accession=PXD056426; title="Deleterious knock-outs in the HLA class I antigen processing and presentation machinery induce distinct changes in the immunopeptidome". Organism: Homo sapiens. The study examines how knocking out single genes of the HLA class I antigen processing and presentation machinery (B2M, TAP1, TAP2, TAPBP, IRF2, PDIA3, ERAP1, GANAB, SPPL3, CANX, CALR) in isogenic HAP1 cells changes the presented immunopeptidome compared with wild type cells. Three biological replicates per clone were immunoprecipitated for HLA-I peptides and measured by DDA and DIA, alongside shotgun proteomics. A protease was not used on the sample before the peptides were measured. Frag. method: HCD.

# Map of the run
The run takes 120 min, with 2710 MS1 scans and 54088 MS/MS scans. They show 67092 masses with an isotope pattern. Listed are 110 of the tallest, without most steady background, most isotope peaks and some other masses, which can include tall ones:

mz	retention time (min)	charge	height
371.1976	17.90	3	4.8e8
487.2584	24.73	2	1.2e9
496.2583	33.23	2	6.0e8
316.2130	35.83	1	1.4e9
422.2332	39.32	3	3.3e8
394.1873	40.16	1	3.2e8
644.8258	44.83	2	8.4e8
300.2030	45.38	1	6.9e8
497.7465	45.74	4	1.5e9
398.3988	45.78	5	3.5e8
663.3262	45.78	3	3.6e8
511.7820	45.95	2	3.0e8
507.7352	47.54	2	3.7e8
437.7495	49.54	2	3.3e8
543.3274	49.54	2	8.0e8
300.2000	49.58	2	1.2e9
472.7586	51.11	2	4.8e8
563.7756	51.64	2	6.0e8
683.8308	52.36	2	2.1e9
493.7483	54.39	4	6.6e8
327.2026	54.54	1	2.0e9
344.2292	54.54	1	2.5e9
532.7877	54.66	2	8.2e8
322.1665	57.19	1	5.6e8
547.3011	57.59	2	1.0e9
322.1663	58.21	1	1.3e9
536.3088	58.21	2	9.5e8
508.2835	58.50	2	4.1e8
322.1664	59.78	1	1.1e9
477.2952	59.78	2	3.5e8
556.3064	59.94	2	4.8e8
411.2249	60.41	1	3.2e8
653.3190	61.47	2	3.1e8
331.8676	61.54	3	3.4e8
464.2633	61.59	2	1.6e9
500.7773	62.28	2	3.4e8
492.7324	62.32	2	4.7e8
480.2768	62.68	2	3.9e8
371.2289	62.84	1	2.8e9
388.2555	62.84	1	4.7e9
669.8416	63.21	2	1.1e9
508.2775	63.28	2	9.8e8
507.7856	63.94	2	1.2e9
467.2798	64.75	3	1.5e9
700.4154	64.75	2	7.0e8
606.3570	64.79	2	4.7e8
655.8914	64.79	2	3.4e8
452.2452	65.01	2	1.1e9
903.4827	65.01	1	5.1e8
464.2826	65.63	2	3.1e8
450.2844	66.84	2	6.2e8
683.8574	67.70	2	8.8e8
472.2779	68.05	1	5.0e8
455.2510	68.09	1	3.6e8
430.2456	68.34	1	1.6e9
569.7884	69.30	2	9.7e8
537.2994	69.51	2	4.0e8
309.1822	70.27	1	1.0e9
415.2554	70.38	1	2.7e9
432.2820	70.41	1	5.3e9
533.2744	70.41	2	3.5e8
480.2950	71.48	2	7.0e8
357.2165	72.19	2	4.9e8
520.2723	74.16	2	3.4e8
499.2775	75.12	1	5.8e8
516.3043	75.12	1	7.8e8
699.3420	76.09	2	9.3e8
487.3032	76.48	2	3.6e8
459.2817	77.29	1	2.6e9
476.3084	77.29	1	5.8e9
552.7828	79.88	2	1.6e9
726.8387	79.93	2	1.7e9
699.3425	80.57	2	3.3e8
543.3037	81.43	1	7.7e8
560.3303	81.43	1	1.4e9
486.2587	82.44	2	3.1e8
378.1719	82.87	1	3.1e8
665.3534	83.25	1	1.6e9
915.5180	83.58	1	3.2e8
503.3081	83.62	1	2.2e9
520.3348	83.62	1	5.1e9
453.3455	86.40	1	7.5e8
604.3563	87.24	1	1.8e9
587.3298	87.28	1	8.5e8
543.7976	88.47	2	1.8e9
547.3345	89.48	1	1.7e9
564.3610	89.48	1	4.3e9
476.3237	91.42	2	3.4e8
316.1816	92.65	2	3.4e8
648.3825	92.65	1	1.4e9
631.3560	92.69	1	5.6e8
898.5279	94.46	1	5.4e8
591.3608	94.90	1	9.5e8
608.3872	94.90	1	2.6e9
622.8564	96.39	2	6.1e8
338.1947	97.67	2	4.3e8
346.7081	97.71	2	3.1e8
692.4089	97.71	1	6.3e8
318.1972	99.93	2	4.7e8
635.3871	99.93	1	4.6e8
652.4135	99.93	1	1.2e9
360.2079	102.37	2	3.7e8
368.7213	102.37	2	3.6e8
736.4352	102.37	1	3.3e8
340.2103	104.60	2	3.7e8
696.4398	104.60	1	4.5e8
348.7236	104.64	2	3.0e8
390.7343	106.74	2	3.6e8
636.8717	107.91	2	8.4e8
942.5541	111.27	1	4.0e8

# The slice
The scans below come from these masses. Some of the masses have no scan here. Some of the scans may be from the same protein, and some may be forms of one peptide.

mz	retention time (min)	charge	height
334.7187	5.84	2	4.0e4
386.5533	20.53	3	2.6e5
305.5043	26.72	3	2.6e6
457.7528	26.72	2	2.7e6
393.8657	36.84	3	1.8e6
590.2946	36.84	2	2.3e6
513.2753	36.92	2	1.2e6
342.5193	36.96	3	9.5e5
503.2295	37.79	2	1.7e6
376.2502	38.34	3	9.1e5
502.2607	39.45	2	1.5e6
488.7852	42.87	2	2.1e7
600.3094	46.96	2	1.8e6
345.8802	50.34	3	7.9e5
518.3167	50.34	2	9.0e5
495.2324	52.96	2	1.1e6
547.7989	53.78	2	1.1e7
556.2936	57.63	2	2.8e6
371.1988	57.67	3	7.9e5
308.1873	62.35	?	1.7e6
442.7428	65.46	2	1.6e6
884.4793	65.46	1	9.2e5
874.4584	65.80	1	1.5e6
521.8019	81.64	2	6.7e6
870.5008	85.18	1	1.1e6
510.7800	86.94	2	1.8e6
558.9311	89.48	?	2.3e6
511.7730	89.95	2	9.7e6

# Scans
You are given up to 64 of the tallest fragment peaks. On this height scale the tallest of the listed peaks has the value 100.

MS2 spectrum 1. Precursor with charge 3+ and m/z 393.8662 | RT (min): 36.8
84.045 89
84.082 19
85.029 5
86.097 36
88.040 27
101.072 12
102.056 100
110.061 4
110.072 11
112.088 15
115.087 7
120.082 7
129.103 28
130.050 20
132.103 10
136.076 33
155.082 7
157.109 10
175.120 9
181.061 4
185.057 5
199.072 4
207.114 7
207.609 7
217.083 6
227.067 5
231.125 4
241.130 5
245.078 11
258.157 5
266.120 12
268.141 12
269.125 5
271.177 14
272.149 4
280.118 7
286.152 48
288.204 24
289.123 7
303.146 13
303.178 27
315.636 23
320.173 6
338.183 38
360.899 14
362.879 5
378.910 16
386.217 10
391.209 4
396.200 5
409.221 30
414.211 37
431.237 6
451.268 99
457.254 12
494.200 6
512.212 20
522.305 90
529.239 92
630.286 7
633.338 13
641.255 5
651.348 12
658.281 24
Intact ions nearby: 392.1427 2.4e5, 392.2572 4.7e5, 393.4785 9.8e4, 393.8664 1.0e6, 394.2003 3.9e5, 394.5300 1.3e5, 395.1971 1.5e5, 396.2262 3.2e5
Sequence: REQDEAYRL [99%]
Source protein: FAS-associated factor 1 (FAF1, Q9UNN5)
Assigned peaks: 132.103 -> y1; 288.204 -> y2; 451.268 -> y3; 522.305 -> y4; 651.348 -> y5; 286.152 -> b2; 414.211 -> b3; 207.609 -> b3^2; 529.239 -> b4; 658.281 -> b5; 271.177 -> y2-NH3; 633.338 -> y5-H2O; 268.141 -> b2-H2O; 269.125 -> b2-NH3; 396.200 -> b3-H2O; 512.212 -> b4-NH3; 641.255 -> b5-NH3; 258.157 -> a2; 386.217 -> a3; 630.286 -> a5; 217.083 -> DE-CO internal; 227.067 -> DE-H2O internal; 245.078 -> DE internal; 320.173 -> YR internal; 391.209 -> AYR internal; 84.045 -> imm(E-H2O); 86.097 -> imm(L/I); 88.040 -> imm(D); 101.072 -> imm(Q); 102.056 -> imm(E); 112.088 -> imm(R-NH3); 136.076 -> imm(Y)

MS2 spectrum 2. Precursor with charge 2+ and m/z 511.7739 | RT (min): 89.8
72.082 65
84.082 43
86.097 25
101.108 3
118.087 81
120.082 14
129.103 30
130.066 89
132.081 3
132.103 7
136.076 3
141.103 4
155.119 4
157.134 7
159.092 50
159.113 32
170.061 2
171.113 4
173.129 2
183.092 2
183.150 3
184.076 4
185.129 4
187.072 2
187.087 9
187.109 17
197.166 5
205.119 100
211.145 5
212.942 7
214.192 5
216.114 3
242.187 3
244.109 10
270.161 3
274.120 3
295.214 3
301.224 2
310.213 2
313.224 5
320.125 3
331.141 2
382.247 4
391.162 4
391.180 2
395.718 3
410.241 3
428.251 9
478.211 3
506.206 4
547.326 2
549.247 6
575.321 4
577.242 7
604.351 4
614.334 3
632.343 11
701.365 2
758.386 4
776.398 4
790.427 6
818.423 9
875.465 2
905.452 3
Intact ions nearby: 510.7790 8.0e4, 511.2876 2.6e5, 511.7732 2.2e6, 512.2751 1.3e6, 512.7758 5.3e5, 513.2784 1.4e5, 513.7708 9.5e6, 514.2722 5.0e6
Sequence: KIADFGWSV [99%]
Source protein: Aurora kinase B (AURKB, Q96GD4) (or a close relative)
Assigned peaks: 118.087 -> y1; 205.119 -> y2; 242.187 -> b2; 313.224 -> b3; 428.251 -> b4; 575.321 -> b5; 632.343 -> b6; 818.423 -> b7; 905.452 -> b8; 187.109 -> y2-H2O; 295.214 -> b3-H2O; 410.241 -> b4-H2O; 614.334 -> b6-H2O; 101.108 -> a1; 214.192 -> a2; 547.326 -> a5; 604.351 -> a6; 790.427 -> a7; 157.134 -> IA-CO internal; 185.129 -> IA internal; 187.072 -> AD internal; 216.114 -> GW-CO internal; 244.109 -> GW internal; 274.120 -> WS internal; 320.125 -> DFG internal; 331.141 -> GWS internal; 391.162 -> ADFG internal; 391.180 -> FGW internal; 478.211 -> FGWS internal; 506.206 -> DFGW internal; 72.082 -> imm(V); 84.082 -> imm(K-NH3); 86.097 -> imm(L/I); 120.082 -> imm(F); 159.092 -> imm(W)

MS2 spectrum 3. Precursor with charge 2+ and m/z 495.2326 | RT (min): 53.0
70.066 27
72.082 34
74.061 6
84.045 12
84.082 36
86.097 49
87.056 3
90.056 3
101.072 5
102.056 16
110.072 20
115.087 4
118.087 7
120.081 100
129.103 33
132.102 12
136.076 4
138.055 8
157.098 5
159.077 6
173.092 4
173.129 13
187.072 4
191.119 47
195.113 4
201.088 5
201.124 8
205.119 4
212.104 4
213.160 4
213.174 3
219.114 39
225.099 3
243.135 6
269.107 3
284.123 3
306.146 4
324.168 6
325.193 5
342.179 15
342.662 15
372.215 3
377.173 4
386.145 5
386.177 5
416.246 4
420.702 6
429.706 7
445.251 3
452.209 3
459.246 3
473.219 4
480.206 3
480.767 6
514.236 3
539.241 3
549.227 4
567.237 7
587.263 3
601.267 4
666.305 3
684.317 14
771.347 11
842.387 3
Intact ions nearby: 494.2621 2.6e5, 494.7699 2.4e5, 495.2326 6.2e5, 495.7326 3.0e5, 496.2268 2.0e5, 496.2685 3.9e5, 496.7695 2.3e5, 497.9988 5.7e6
Sequence: FASPNMHSV [99%]
Source protein: Zinc finger protein 462 (ZNF462, Q96JM2)
Assigned peaks: 118.087 -> y1; 205.119 -> y2; 342.179 -> y3; 473.219 -> y4; 587.263 -> y5; 684.317 -> y6; 342.662 -> y6^2; 771.347 -> y7; 386.177 -> y7^2; 842.387 -> y8; 219.114 -> b2; 306.146 -> b3; 324.168 -> y3-H2O; 666.305 -> y6-H2O; 377.173 -> y7-H2O^2; 191.119 -> a2; 159.077 -> AS internal; 212.104 -> PN internal; 225.099 -> HS internal; 269.107 -> MH internal; 480.206 -> PNMH internal; 567.237 -> PNMHS internal; 70.066 -> imm(P); 72.082 -> imm(V); 87.056 -> imm(N); 110.072 -> imm(H); 120.081 -> imm(F)

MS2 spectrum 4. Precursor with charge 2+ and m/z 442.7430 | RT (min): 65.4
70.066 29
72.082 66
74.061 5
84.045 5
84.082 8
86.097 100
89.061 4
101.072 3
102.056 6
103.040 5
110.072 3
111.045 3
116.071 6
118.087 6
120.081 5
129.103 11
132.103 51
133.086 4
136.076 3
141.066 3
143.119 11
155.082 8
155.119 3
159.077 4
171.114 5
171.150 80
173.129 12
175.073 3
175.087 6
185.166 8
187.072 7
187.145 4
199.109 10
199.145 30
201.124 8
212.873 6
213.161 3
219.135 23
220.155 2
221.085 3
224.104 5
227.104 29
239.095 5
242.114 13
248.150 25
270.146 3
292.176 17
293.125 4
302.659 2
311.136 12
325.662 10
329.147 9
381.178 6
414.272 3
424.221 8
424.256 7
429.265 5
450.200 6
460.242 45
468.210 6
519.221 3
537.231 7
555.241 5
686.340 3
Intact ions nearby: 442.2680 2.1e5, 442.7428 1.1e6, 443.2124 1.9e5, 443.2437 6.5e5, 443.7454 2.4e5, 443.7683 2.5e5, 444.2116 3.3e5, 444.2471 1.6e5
Sequence: VVPEPGSSL [90%]
Source protein: Dihydropyrimidinase-related protein 1 (CRMP1, Q14194)
Assigned peaks: 132.103 -> y1; 219.135 -> y2; 460.242 -> y5; 686.340 -> y7; 199.145 -> b2; 201.124 -> y2-H2O; 171.150 -> a2; 155.082 -> PG internal; 175.073 -> SS internal; 199.109 -> PE-CO internal; 224.104 -> PGS-H2O internal; 227.104 -> PE internal; 242.114 -> PGS internal; 329.147 -> PGSS internal; 381.178 -> PEPG internal; 468.210 -> PEPGS internal; 555.241 -> PEPGSS internal; 70.066 -> imm(P); 72.082 -> imm(V); 84.045 -> imm(E-H2O); 86.097 -> imm(L/I); 102.056 -> imm(E)

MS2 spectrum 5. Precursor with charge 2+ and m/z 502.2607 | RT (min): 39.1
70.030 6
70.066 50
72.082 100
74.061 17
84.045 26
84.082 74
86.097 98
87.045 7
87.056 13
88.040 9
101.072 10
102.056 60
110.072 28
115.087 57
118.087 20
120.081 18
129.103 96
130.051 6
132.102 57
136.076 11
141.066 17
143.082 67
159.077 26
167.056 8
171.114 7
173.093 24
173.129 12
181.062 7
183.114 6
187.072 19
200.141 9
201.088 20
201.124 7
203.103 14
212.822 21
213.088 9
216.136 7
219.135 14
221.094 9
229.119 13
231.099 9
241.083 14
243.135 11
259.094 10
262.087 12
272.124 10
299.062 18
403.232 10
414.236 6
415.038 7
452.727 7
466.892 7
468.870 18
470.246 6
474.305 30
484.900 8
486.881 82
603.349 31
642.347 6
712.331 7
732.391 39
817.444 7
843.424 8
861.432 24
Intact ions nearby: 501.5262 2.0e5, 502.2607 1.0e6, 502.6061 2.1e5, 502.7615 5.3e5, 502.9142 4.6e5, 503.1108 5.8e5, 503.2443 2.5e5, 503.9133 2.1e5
Sequence: AAEEESRVL [99%]
Source protein: RNA 5'-monophosphate methyltransferase (BCDIN3D, Q7Z5W3)
Assigned peaks: 132.102 -> y1; 474.305 -> y4; 603.349 -> y5; 732.391 -> y6; 861.432 -> y7; 143.082 -> b2; 272.124 -> b3; 843.424 -> y7-H2O; 115.087 -> a2; 72.082 -> imm(V); 84.045 -> imm(E-H2O); 86.097 -> imm(L/I); 102.056 -> imm(E)

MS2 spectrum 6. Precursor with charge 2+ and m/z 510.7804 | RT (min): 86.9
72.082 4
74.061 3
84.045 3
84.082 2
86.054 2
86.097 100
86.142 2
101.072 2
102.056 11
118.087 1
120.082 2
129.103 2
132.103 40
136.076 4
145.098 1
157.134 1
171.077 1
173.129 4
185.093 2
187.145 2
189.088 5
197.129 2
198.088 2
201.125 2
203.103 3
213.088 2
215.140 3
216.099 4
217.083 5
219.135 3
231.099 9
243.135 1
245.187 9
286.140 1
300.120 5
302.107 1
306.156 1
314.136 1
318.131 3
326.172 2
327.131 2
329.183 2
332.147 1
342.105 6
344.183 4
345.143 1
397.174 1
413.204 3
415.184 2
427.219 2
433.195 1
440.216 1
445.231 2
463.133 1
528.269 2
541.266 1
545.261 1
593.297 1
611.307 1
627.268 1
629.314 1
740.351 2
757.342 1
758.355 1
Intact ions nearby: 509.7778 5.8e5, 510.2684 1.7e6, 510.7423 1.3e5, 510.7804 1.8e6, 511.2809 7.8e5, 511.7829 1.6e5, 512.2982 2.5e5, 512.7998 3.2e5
Sequence: TEITTTEII [98%]
Source protein: Nucleosome-remodeling factor subunit BPTF (BPTF, Q12830)
Assigned peaks: 132.103 -> y1; 245.187 -> y2; 231.099 -> b2; 344.183 -> b3; 445.231 -> b4; 213.088 -> b2-H2O; 326.172 -> b3-H2O; 427.219 -> b4-H2O; 528.269 -> b5-H2O; 629.314 -> b6-H2O; 758.355 -> b7-H2O; 74.061 -> a1; 203.103 -> a2; 187.145 -> IT-CO internal; 197.129 -> IT-H2O internal; 215.140 -> IT internal; 243.135 -> EI internal; 314.136 -> TTE-H2O internal; 332.147 -> TTE internal; 433.195 -> TTTE internal; 84.045 -> imm(E-H2O); 86.097 -> imm(L/I); 102.056 -> imm(E)

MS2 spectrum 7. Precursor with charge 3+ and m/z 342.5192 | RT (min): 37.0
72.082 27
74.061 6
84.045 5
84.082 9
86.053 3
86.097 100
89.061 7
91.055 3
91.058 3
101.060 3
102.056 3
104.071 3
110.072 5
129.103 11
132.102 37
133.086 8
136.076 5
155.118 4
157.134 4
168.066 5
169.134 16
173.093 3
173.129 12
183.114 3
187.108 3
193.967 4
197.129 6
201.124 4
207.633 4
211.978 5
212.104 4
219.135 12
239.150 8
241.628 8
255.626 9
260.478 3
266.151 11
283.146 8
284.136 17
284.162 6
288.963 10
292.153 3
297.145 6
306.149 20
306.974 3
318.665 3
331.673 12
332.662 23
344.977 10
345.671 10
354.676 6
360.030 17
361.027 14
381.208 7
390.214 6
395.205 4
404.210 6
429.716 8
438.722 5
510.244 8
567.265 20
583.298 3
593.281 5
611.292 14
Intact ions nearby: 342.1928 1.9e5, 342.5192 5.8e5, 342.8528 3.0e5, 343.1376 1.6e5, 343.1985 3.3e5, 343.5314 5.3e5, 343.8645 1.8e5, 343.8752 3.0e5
Sequence: RESHTPVSI [99%]
Source protein: Nucleosome-remodeling factor subunit BPTF (BPTF, Q12830)
Assigned peaks: 132.102 -> y1; 219.135 -> y2; 510.244 -> b4; 255.626 -> b4^2; 611.292 -> b5; 306.149 -> b5^2; 354.676 -> b6^2; 404.210 -> b7^2; 201.124 -> y2-H2O; 593.281 -> b5-H2O; 297.145 -> b5-H2O^2; 345.671 -> b6-H2O^2; 395.205 -> b7-H2O^2; 438.722 -> b8-H2O^2; 583.298 -> a5; 169.134 -> PV-CO internal; 187.108 -> VS internal; 197.129 -> PV internal; 266.151 -> PVS-H2O internal; 284.162 -> PVS internal; 72.082 -> imm(V); 74.061 -> imm(T); 84.045 -> imm(E-H2O); 86.097 -> imm(L/I); 102.056 -> imm(E); 110.072 -> imm(H)

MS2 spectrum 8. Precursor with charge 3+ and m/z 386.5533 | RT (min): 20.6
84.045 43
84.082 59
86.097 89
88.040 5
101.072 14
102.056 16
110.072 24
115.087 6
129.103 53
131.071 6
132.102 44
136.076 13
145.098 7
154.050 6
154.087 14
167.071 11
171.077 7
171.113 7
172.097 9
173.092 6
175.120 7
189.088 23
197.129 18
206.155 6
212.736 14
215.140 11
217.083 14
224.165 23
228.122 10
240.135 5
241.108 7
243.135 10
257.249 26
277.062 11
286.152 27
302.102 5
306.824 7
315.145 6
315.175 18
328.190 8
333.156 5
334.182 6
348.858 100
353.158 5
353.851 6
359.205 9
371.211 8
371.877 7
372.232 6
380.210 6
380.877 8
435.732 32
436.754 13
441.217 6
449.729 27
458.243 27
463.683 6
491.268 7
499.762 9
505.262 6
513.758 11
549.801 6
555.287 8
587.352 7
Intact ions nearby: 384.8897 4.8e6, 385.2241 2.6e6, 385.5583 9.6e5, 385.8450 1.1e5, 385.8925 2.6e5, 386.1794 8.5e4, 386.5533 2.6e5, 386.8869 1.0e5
Sequence: REREAVERL [95%]
Source protein: Protein bassoon (BSN, Q9UPA5)
Assigned peaks: 132.102 -> y1; 587.352 -> y5; 436.754 -> y7^2; 286.152 -> b2; 371.211 -> b6^2; 435.732 -> b7^2; 505.262 -> b8-NH3^2; 380.877 -> parent-NH3^3; 84.045 -> imm(E-H2O); 86.097 -> imm(L/I); 102.056 -> imm(E)

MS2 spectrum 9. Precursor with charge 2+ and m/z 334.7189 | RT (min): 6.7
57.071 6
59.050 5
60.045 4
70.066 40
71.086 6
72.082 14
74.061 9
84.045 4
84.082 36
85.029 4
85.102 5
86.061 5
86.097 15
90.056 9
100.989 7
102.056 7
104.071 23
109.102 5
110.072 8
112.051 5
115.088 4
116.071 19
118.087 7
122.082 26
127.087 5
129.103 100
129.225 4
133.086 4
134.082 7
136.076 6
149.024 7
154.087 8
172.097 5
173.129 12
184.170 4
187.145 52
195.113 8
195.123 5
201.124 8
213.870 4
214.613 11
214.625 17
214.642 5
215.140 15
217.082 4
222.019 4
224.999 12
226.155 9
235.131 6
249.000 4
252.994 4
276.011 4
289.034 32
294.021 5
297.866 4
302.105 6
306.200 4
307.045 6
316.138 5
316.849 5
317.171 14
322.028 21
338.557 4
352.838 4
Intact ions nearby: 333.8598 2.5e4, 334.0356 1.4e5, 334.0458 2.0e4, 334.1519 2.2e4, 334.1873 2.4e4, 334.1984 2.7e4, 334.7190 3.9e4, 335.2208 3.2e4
Sequence: unidentified

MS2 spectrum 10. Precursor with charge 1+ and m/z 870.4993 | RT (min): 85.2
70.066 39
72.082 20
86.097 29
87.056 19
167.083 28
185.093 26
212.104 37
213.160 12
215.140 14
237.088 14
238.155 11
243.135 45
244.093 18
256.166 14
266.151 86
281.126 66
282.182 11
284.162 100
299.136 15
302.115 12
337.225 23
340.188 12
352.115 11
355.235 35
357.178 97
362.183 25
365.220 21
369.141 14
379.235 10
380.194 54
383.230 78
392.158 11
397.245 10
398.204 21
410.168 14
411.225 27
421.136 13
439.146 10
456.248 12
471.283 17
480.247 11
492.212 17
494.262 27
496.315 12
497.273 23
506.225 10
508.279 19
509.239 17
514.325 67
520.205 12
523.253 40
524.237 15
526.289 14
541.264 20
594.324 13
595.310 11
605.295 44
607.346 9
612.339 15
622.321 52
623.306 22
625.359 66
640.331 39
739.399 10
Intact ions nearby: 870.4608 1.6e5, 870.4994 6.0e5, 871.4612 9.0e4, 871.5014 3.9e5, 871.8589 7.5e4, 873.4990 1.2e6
Sequence: LENPSVVL [99%]
Source protein: Rho guanine nucleotide exchange factor 26 (ARHGEF26, Q96DR7)
Assigned peaks: 514.325 -> y5; 243.135 -> b2; 357.178 -> b3; 541.264 -> b5; 640.331 -> b6; 739.399 -> b7; 213.160 -> y2-H2O; 496.315 -> y5-H2O; 523.253 -> b5-H2O; 524.237 -> b5-NH3; 622.321 -> b6-H2O; 623.306 -> b6-NH3; 215.140 -> a2; 612.339 -> a6; 266.151 -> PSV-H2O internal; 281.126 -> NPS-H2O internal; 284.162 -> PSV internal; 299.136 -> NPS internal; 383.230 -> PSVV internal; 398.204 -> NPSV internal; 70.066 -> imm(P); 72.082 -> imm(V); 86.097 -> imm(L/I); 87.056 -> imm(N)

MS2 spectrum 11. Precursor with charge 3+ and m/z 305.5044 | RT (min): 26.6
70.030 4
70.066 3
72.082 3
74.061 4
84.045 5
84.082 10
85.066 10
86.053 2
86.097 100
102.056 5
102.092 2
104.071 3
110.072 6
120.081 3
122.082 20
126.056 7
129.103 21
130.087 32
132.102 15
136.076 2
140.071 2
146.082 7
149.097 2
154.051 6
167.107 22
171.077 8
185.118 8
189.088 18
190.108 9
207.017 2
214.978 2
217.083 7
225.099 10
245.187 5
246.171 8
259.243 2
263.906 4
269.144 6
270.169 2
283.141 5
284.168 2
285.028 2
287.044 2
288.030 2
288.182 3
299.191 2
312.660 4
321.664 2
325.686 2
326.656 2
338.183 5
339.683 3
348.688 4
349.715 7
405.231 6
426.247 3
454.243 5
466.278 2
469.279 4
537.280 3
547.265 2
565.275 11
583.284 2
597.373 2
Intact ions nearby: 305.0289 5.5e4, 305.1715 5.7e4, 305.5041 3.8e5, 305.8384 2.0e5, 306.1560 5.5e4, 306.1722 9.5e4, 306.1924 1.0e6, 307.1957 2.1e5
Sequence: SETKSHLL [98%]
Source protein: Nucleosome-remodeling factor subunit BPTF (BPTF, Q12830)
Assigned peaks: 132.102 -> y1; 245.187 -> y2; 469.279 -> y4; 597.373 -> y5; 299.191 -> y5^2; 349.715 -> y6^2; 217.083 -> b2; 405.231 -> y7-H2O^2; 326.656 -> b6-H2O^2; 189.088 -> a2; 338.183 -> SHL internal; 454.243 -> TKSH internal; 466.278 -> KSHL internal; 74.061 -> imm(T); 84.045 -> imm(E-H2O); 84.082 -> imm(K-NH3); 86.097 -> imm(L/I); 102.056 -> imm(E); 110.072 -> imm(H)

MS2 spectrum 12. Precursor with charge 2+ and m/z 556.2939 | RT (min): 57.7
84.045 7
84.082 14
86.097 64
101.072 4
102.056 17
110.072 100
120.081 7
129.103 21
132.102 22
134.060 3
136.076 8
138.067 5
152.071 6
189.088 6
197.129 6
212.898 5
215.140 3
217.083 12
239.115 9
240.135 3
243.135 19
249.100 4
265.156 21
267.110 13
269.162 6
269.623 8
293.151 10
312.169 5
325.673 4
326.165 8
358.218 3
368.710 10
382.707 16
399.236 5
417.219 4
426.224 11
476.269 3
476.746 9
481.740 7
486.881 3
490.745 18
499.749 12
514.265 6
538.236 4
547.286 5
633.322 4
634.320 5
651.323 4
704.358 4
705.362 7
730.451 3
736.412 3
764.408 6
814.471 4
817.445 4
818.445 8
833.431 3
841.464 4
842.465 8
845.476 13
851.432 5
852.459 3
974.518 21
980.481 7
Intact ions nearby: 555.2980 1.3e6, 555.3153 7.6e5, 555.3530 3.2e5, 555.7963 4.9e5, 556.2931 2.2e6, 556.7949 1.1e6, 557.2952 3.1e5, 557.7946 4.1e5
Sequence: HEDRIISEL [99%]
Source protein: Centrosomal protein of 120 kDa (CEP120, Q8N960)
Assigned peaks: 132.102 -> y1; 730.451 -> y6; 845.476 -> y7; 974.518 -> y8; 267.110 -> b2; 538.236 -> b4; 269.623 -> b4^2; 651.323 -> b5; 326.165 -> b5^2; 764.408 -> b6; 382.707 -> b6^2; 851.432 -> b7; 426.224 -> b7^2; 980.481 -> b8; 490.745 -> b8^2; 243.135 -> y2-H2O; 249.100 -> b2-H2O; 833.431 -> b7-H2O; 417.219 -> b7-H2O^2; 481.740 -> b8-H2O^2; 239.115 -> a2; 736.412 -> a6; 547.286 -> parent-H2O^2; 189.088 -> SE-CO internal; 217.083 -> SE internal; 514.265 -> EDRI internal; 84.045 -> imm(E-H2O); 86.097 -> imm(L/I); 102.056 -> imm(E); 110.072 -> imm(H)

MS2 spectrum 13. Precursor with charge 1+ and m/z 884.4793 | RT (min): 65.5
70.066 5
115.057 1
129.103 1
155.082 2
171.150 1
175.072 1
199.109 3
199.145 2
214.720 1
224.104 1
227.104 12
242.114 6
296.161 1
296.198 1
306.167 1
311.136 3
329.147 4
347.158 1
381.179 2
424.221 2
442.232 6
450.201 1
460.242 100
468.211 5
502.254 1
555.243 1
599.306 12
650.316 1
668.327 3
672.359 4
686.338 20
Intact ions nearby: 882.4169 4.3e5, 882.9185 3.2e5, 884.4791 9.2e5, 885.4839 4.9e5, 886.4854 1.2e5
Same neutral mass as scan 4, at another charge and at about the same time. The peaks in common include that scan's b2, y5 and y7.
Sequence: VVPEPGSSL [98%]
Source protein: Dihydropyrimidinase-related protein 1 (CRMP1, Q14194)
Assigned peaks: 306.167 -> y3; 460.242 -> y5; 686.338 -> y7; 199.145 -> b2; 296.198 -> b3; 442.232 -> y5-H2O; 668.327 -> y7-H2O; 171.150 -> a2; 155.082 -> PG internal; 175.072 -> SS internal; 199.109 -> PE-CO internal; 224.104 -> PGS-H2O internal; 227.104 -> PE internal; 242.114 -> PGS internal; 329.147 -> PGSS internal; 381.179 -> PEPG internal; 468.211 -> PEPGS internal; 555.243 -> PEPGSS internal; 70.066 -> imm(P)

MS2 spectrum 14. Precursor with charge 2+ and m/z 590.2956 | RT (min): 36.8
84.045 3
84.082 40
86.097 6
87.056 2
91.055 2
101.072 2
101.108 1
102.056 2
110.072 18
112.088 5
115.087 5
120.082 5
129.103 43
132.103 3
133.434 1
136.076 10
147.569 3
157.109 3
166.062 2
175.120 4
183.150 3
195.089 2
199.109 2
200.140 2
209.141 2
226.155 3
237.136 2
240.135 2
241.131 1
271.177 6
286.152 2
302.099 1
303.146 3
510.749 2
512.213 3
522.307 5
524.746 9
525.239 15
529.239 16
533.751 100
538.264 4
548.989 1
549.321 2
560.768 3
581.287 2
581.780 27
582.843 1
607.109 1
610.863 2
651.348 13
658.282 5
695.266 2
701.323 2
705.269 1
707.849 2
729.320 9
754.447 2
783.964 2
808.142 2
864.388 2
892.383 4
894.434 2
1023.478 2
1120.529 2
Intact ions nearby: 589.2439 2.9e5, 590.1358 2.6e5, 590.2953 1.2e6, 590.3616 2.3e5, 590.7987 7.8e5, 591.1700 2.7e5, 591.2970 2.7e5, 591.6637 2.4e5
Same neutral mass as scan 1, in a different charge state and at about the same time. The peaks in common include that scan's b2, b4, b5, y1, y4 and y5.
Sequence: REQDEAYRL [99%]
Source protein: FAS-associated factor 1 (FAF1, Q9UNN5)
Assigned peaks: 132.103 -> y1; 522.307 -> y4; 651.348 -> y5; 894.434 -> y7; 1023.478 -> y8; 286.152 -> b2; 529.239 -> b4; 658.282 -> b5; 729.320 -> b6; 892.383 -> b7; 524.746 -> b8^2; 271.177 -> y2-NH3; 512.213 -> b4-NH3; 701.323 -> a6; 864.388 -> a7; 581.287 -> parent-H2O^2; 581.780 -> parent-NH3^2; 84.045 -> imm(E-H2O); 86.097 -> imm(L/I); 101.072 -> imm(Q); 102.056 -> imm(E); 112.088 -> imm(R-NH3); 136.076 -> imm(Y)

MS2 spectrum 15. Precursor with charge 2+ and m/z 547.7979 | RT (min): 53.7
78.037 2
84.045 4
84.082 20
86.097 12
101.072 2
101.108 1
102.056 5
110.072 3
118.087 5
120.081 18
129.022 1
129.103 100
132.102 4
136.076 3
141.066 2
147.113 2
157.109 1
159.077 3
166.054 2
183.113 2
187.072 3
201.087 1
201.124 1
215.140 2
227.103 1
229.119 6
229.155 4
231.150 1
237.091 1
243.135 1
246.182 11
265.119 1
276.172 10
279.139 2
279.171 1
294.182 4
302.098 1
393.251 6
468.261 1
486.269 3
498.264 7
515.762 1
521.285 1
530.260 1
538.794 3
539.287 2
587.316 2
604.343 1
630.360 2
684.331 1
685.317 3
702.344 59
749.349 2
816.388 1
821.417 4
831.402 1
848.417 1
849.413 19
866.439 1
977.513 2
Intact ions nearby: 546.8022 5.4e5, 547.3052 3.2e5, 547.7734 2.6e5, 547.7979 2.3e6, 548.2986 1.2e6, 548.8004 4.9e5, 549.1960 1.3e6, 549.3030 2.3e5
Sequence: RLSETDFKV [99%]
Source protein: Pre-mRNA-splicing regulator WTAP (WTAP, Q15007)
Assigned peaks: 118.087 -> y1; 246.182 -> y2; 393.251 -> y3; 486.269 -> b4; 587.316 -> b5; 702.344 -> b6; 849.413 -> b7; 977.513 -> b8; 229.155 -> y2-NH3; 468.261 -> b4-H2O; 684.331 -> b6-H2O; 685.317 -> b6-NH3; 831.402 -> b7-H2O; 821.417 -> a7; 538.794 -> parent-H2O^2; 539.287 -> parent-NH3^2; 183.113 -> LS-H2O internal; 201.124 -> LS internal; 276.172 -> FK internal; 84.045 -> imm(E-H2O); 84.082 -> imm(K-NH3); 86.097 -> imm(L/I); 101.108 -> imm(K); 102.056 -> imm(E); 120.081 -> imm(F)

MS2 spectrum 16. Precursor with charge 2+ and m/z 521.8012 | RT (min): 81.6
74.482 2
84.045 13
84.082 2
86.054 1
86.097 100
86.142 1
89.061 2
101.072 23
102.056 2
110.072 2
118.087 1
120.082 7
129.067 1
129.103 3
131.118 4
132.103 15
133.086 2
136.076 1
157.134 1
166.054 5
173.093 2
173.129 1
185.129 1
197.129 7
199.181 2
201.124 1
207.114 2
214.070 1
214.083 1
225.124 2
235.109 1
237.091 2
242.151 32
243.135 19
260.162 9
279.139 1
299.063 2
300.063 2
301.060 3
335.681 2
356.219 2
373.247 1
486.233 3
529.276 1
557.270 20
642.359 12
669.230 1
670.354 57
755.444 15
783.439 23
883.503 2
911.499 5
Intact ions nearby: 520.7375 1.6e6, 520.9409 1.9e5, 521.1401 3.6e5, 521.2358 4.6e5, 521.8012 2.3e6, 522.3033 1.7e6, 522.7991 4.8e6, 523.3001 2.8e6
Sequence: REAEALLQL [99%]
Source protein: SHC-transforming protein 1 (SHC1, P29353)
Assigned peaks: 132.103 -> y1; 260.162 -> y2; 373.247 -> y3; 486.233 -> b4; 557.270 -> b5; 279.139 -> b5^2; 670.354 -> b6; 335.681 -> b6^2; 783.439 -> b7; 911.499 -> b8; 242.151 -> y2-H2O; 243.135 -> y2-NH3; 356.219 -> y3-NH3; 235.109 -> b4-NH3^2; 529.276 -> a5; 642.359 -> a6; 755.444 -> a7; 883.503 -> a8; 157.134 -> AL-CO internal; 185.129 -> AL internal; 84.045 -> imm(E-H2O); 86.097 -> imm(L/I); 101.072 -> imm(Q); 102.056 -> imm(E)

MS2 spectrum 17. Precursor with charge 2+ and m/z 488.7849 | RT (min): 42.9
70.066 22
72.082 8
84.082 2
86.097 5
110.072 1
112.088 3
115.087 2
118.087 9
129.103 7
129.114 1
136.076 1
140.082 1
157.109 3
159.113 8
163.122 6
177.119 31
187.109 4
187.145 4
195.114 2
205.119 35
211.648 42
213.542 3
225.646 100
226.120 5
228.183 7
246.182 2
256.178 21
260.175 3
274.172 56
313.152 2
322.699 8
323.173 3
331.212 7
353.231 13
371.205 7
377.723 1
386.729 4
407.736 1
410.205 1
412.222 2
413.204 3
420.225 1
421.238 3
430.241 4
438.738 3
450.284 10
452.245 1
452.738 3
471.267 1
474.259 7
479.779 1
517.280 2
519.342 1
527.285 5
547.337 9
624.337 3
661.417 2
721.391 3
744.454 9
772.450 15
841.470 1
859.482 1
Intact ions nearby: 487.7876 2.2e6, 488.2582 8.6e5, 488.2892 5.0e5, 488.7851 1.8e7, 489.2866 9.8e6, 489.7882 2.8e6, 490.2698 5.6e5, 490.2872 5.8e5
Sequence: RVPPPPQSV [99%]
Source protein: SHC-transforming protein 1 (SHC1, P29353)
Assigned peaks: 118.087 -> y1; 205.119 -> y2; 527.285 -> y5; 624.337 -> y6; 721.391 -> y7; 256.178 -> b2; 353.231 -> b3; 450.284 -> b4; 225.646 -> b4^2; 547.337 -> b5; 274.172 -> b5^2; 322.699 -> b6^2; 772.450 -> b7; 386.729 -> b7^2; 859.482 -> b8; 430.241 -> b8^2; 187.109 -> y2-H2O; 412.222 -> y4-H2O; 413.204 -> y4-NH3; 377.723 -> b7-H2O^2; 841.470 -> b8-H2O; 421.238 -> b8-H2O^2; 129.114 -> a1; 228.183 -> a2; 519.342 -> a5; 744.454 -> a7; 479.779 -> parent-H2O^2; 195.114 -> PP internal; 226.120 -> PQ internal; 313.152 -> PQS internal; 323.173 -> PPQ internal; 410.205 -> PPQS internal; 420.225 -> PPPQ internal; 517.280 -> PPPPQ internal; 70.066 -> imm(P); 72.082 -> imm(V); 112.088 -> imm(R-NH3)

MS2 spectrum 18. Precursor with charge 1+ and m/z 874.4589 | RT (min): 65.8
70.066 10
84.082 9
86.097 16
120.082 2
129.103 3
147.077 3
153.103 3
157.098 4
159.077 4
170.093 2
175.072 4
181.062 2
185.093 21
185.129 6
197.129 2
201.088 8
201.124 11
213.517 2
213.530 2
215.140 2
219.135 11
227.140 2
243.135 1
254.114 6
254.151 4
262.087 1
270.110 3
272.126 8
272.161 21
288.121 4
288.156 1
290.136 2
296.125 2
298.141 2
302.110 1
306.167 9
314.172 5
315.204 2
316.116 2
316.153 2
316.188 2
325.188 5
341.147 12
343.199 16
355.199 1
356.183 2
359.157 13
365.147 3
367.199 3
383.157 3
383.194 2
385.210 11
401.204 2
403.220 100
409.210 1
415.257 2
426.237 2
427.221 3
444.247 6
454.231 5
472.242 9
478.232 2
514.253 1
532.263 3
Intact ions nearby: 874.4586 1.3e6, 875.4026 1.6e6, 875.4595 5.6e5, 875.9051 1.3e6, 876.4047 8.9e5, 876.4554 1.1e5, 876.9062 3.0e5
Sequence: SAIAEPSSL [98%]
Source protein: ADP-ribosylation factor GTPase-activating protein 3 (ARFGAP3, Q9NP61)
Assigned peaks: 219.135 -> y2; 306.167 -> y3; 403.220 -> y4; 532.263 -> y5; 159.077 -> b2; 272.161 -> b3; 343.199 -> b4; 472.242 -> b5; 201.124 -> y2-H2O; 288.156 -> y3-H2O; 385.210 -> y4-H2O; 514.253 -> y5-H2O; 325.188 -> b4-H2O; 454.231 -> b5-H2O; 315.204 -> a4; 444.247 -> a5; 147.077 -> SS-CO internal; 157.098 -> PS-CO internal; 175.072 -> SS internal; 185.093 -> PS internal; 185.129 -> AI internal; 201.088 -> AE internal; 254.114 -> PSS-H2O internal; 272.126 -> PSS internal; 298.141 -> AEP internal; 314.172 -> IAE internal; 70.066 -> imm(P); 86.097 -> imm(L/I)

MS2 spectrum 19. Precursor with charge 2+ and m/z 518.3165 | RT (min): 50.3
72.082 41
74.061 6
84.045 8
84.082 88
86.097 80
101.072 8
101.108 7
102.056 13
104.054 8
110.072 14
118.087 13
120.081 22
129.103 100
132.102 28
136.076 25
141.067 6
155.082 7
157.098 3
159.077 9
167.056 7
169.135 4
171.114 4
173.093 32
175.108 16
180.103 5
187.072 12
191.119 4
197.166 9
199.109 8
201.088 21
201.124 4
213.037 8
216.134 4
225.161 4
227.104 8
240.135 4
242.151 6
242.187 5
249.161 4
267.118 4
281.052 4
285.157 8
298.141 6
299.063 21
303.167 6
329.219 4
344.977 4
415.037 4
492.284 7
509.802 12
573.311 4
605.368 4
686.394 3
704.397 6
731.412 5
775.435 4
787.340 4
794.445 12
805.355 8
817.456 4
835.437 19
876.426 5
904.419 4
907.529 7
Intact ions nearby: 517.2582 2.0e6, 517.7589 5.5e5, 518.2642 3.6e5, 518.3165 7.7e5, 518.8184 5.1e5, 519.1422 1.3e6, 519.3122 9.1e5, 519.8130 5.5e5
Sequence: KLSKYLQGV [98%]
Source protein: Zinc finger protein 462 (ZNF462, Q96JM2)
Assigned peaks: 118.087 -> y1; 175.108 -> y2; 303.167 -> y3; 794.445 -> y7; 907.529 -> y8; 242.187 -> b2; 329.219 -> b3; 157.098 -> y2-H2O; 285.157 -> y3-H2O; 225.161 -> b2-NH3; 101.108 -> a1; 509.802 -> parent-NH3^2; 492.284 -> LSKY internal; 72.082 -> imm(V); 84.045 -> imm(Q-NH3); 84.082 -> imm(K-NH3); 86.097 -> imm(L/I); 101.072 -> imm(Q); 136.076 -> imm(Y)

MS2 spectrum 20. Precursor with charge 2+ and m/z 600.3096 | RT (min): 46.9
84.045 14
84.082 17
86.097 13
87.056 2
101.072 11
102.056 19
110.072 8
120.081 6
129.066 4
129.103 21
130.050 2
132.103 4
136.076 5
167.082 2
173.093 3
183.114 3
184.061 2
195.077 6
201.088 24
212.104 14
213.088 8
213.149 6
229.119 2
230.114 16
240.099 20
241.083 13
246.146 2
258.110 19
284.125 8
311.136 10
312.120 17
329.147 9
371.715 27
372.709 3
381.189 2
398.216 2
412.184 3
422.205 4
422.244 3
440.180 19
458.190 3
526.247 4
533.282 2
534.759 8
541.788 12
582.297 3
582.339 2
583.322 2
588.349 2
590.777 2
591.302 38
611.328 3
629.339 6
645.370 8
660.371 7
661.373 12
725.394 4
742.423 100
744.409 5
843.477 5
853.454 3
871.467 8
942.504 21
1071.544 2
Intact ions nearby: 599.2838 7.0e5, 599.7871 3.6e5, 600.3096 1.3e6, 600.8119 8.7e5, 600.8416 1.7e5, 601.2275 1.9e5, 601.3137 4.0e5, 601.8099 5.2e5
Sequence: QEAEPGSRVNL [99%]
Source protein: Zinc finger protein ZXDC (ZXDC, Q2QGD7)
Assigned peaks: 132.103 -> y1; 246.146 -> y2; 588.349 -> y5; 645.370 -> y6; 742.423 -> y7; 371.715 -> y7^2; 871.467 -> y8; 942.504 -> y9; 1071.544 -> y10; 258.110 -> b2; 329.147 -> b3; 458.190 -> b4; 534.759 -> b10^2; 229.119 -> y2-NH3; 725.394 -> y7-NH3; 853.454 -> y8-H2O; 240.099 -> b2-H2O; 241.083 -> b2-NH3; 311.136 -> b3-H2O; 312.120 -> b3-NH3; 440.180 -> b4-H2O; 526.247 -> b10-NH3^2; 101.072 -> a1; 230.114 -> a2; 591.302 -> parent-H2O^2; 173.093 -> EA-CO internal; 201.088 -> EA internal; 284.125 -> EPG internal; 398.216 -> PGSR internal; 611.328 -> PGSRVN internal; 84.045 -> imm(E-H2O); 86.097 -> imm(L/I); 87.056 -> imm(N); 102.056 -> imm(E)

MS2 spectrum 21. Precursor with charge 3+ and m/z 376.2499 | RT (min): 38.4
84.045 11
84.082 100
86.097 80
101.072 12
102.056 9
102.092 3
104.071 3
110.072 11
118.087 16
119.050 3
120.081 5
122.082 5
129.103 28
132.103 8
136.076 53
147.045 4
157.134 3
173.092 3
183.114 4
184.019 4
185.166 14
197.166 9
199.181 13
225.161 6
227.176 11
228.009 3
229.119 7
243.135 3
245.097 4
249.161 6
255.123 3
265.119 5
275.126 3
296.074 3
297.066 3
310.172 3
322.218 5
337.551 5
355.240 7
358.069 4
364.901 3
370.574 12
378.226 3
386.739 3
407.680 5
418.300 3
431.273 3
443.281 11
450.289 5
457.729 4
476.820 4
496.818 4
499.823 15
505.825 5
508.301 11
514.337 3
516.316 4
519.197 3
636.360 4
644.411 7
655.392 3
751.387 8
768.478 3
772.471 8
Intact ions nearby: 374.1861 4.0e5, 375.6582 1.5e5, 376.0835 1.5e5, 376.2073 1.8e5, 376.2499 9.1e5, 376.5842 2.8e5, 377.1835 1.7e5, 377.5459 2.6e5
Sequence: KLLQKRIEV [99%]
Source protein: NF-kappa-B-repressing factor (NKRF, O15226)
Assigned peaks: 118.087 -> y1; 516.316 -> y4; 644.411 -> y5; 772.471 -> y6; 386.739 -> y6^2; 443.281 -> y7^2; 499.823 -> y8^2; 229.119 -> y2-H2O; 378.226 -> y6-NH3^2; 225.161 -> b2-NH3; 496.818 -> b8-NH3^2; 370.574 -> parent-NH3^3; 84.045 -> imm(E-H2O); 84.082 -> imm(K-NH3); 86.097 -> imm(L/I); 101.072 -> imm(Q); 102.056 -> imm(E)

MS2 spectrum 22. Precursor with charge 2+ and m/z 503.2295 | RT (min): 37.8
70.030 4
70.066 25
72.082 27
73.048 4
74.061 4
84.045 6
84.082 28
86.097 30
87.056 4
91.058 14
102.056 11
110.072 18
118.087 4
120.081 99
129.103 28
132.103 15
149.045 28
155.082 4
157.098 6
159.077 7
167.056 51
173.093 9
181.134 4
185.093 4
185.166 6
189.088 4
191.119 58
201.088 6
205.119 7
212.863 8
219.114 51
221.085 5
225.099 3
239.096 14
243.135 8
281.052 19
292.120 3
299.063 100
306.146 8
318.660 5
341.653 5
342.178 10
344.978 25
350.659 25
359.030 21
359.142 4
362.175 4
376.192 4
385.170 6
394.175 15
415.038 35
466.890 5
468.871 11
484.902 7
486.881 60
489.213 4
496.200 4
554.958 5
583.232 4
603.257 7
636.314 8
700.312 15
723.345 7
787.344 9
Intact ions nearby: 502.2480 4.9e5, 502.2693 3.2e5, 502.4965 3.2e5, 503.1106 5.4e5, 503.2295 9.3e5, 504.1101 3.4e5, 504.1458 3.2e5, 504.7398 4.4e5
Compared with scan 3, the neutral mass is about 15.99 Da heavier. Recurring here: scan 3's b2, b3, y1, y2 and y3. Moved by the same mass, divided by the ion's charge: scan 3's y4 to 489.213, y5 to 603.257, y6 to 700.312, y6^2 to 350.659, y7 to 787.344.
Sequence: FASPNM[+15.9949]HSV [99%]
Source protein: Zinc finger protein 462 (ZNF462, Q96JM2)
Assigned peaks: 118.087 -> y1; 205.119 -> y2; 342.178 -> y3; 489.213 -> y4; 603.257 -> y5; 700.312 -> y6; 350.659 -> y6^2; 787.344 -> y7; 394.175 -> y7^2; 219.114 -> b2; 306.146 -> b3; 636.314 -> y6-CH4SO; 318.660 -> y6-CH4SO^2; 341.653 -> y6-H2O^2; 723.345 -> y7-CH4SO; 362.175 -> y7-CH4SO^2; 385.170 -> y7-H2O^2; 191.119 -> a2; 359.142 -> PNM[+15.9949] internal; 496.200 -> PNM[+15.9949]H internal; 583.232 -> PNM[+15.9949]HS internal; 70.066 -> imm(P); 72.082 -> imm(V); 87.056 -> imm(N); 110.072 -> imm(H); 120.081 -> imm(F)

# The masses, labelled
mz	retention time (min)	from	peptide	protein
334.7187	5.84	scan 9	unknown	-
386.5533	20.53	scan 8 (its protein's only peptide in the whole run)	REREAVERL	BSN (rests on one peptide)
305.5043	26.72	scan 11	SETKSHLL	BPTF
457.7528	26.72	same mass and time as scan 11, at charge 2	SETKSHLL	BPTF
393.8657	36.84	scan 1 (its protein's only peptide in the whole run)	REQDEAYRL	FAF1 (rests on one peptide)
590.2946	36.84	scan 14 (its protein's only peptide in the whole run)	REQDEAYRL	FAF1 (rests on one peptide)
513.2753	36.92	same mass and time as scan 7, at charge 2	RESHTPVSI	BPTF
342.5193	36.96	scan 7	RESHTPVSI	BPTF
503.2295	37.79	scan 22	FASPNM[+15.9949]HSV	ZNF462
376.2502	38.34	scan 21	KLLQKRIEV	NKRF
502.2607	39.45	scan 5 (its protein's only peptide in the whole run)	AAEEESRVL	BCDIN3D (rests on one peptide)
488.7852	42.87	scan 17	RVPPPPQSV	SHC1
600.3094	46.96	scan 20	QEAEPGSRVNL	ZXDC
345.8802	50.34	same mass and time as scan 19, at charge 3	KLSKYLQGV	ZNF462
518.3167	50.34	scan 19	KLSKYLQGV	ZNF462
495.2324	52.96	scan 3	FASPNMHSV	ZNF462
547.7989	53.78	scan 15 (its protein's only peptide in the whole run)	RLSETDFKV	WTAP (rests on one peptide)
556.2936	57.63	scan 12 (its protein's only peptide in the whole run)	HEDRIISEL	CEP120 (rests on one peptide)
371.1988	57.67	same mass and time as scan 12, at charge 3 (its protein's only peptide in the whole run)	HEDRIISEL	CEP120 (rests on one peptide)
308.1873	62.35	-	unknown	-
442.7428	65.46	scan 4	VVPEPGSSL	CRMP1
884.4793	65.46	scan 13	VVPEPGSSL	CRMP1
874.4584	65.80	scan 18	SAIAEPSSL	ARFGAP3
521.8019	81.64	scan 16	REAEALLQL	SHC1
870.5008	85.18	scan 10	LENPSVVL	ARHGEF26
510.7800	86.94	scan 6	TEITTTEII	BPTF
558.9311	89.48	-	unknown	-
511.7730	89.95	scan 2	KIADFGWSV	AURKB (or a close relative)

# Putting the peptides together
- Scans 3, 19 and 22: 2 peptides of Zinc finger protein 462 (ZNF462, Q96JM2). These scans cover residues 1037-1045 and 2290-2298 of its 2506 residues.
- Scans 6, 7 and 11: 3 peptides of Nucleosome-remodeling factor subunit BPTF (BPTF, Q12830). These scans cover residues 735-743, 1607-1614 and 1940-1948 of its 3046 residues.
- Scans 16 and 17: 2 peptides of SHC-transforming protein 1 (SHC1, P29353). These scans cover residues 469-477 and 496-504 of its 583 residues.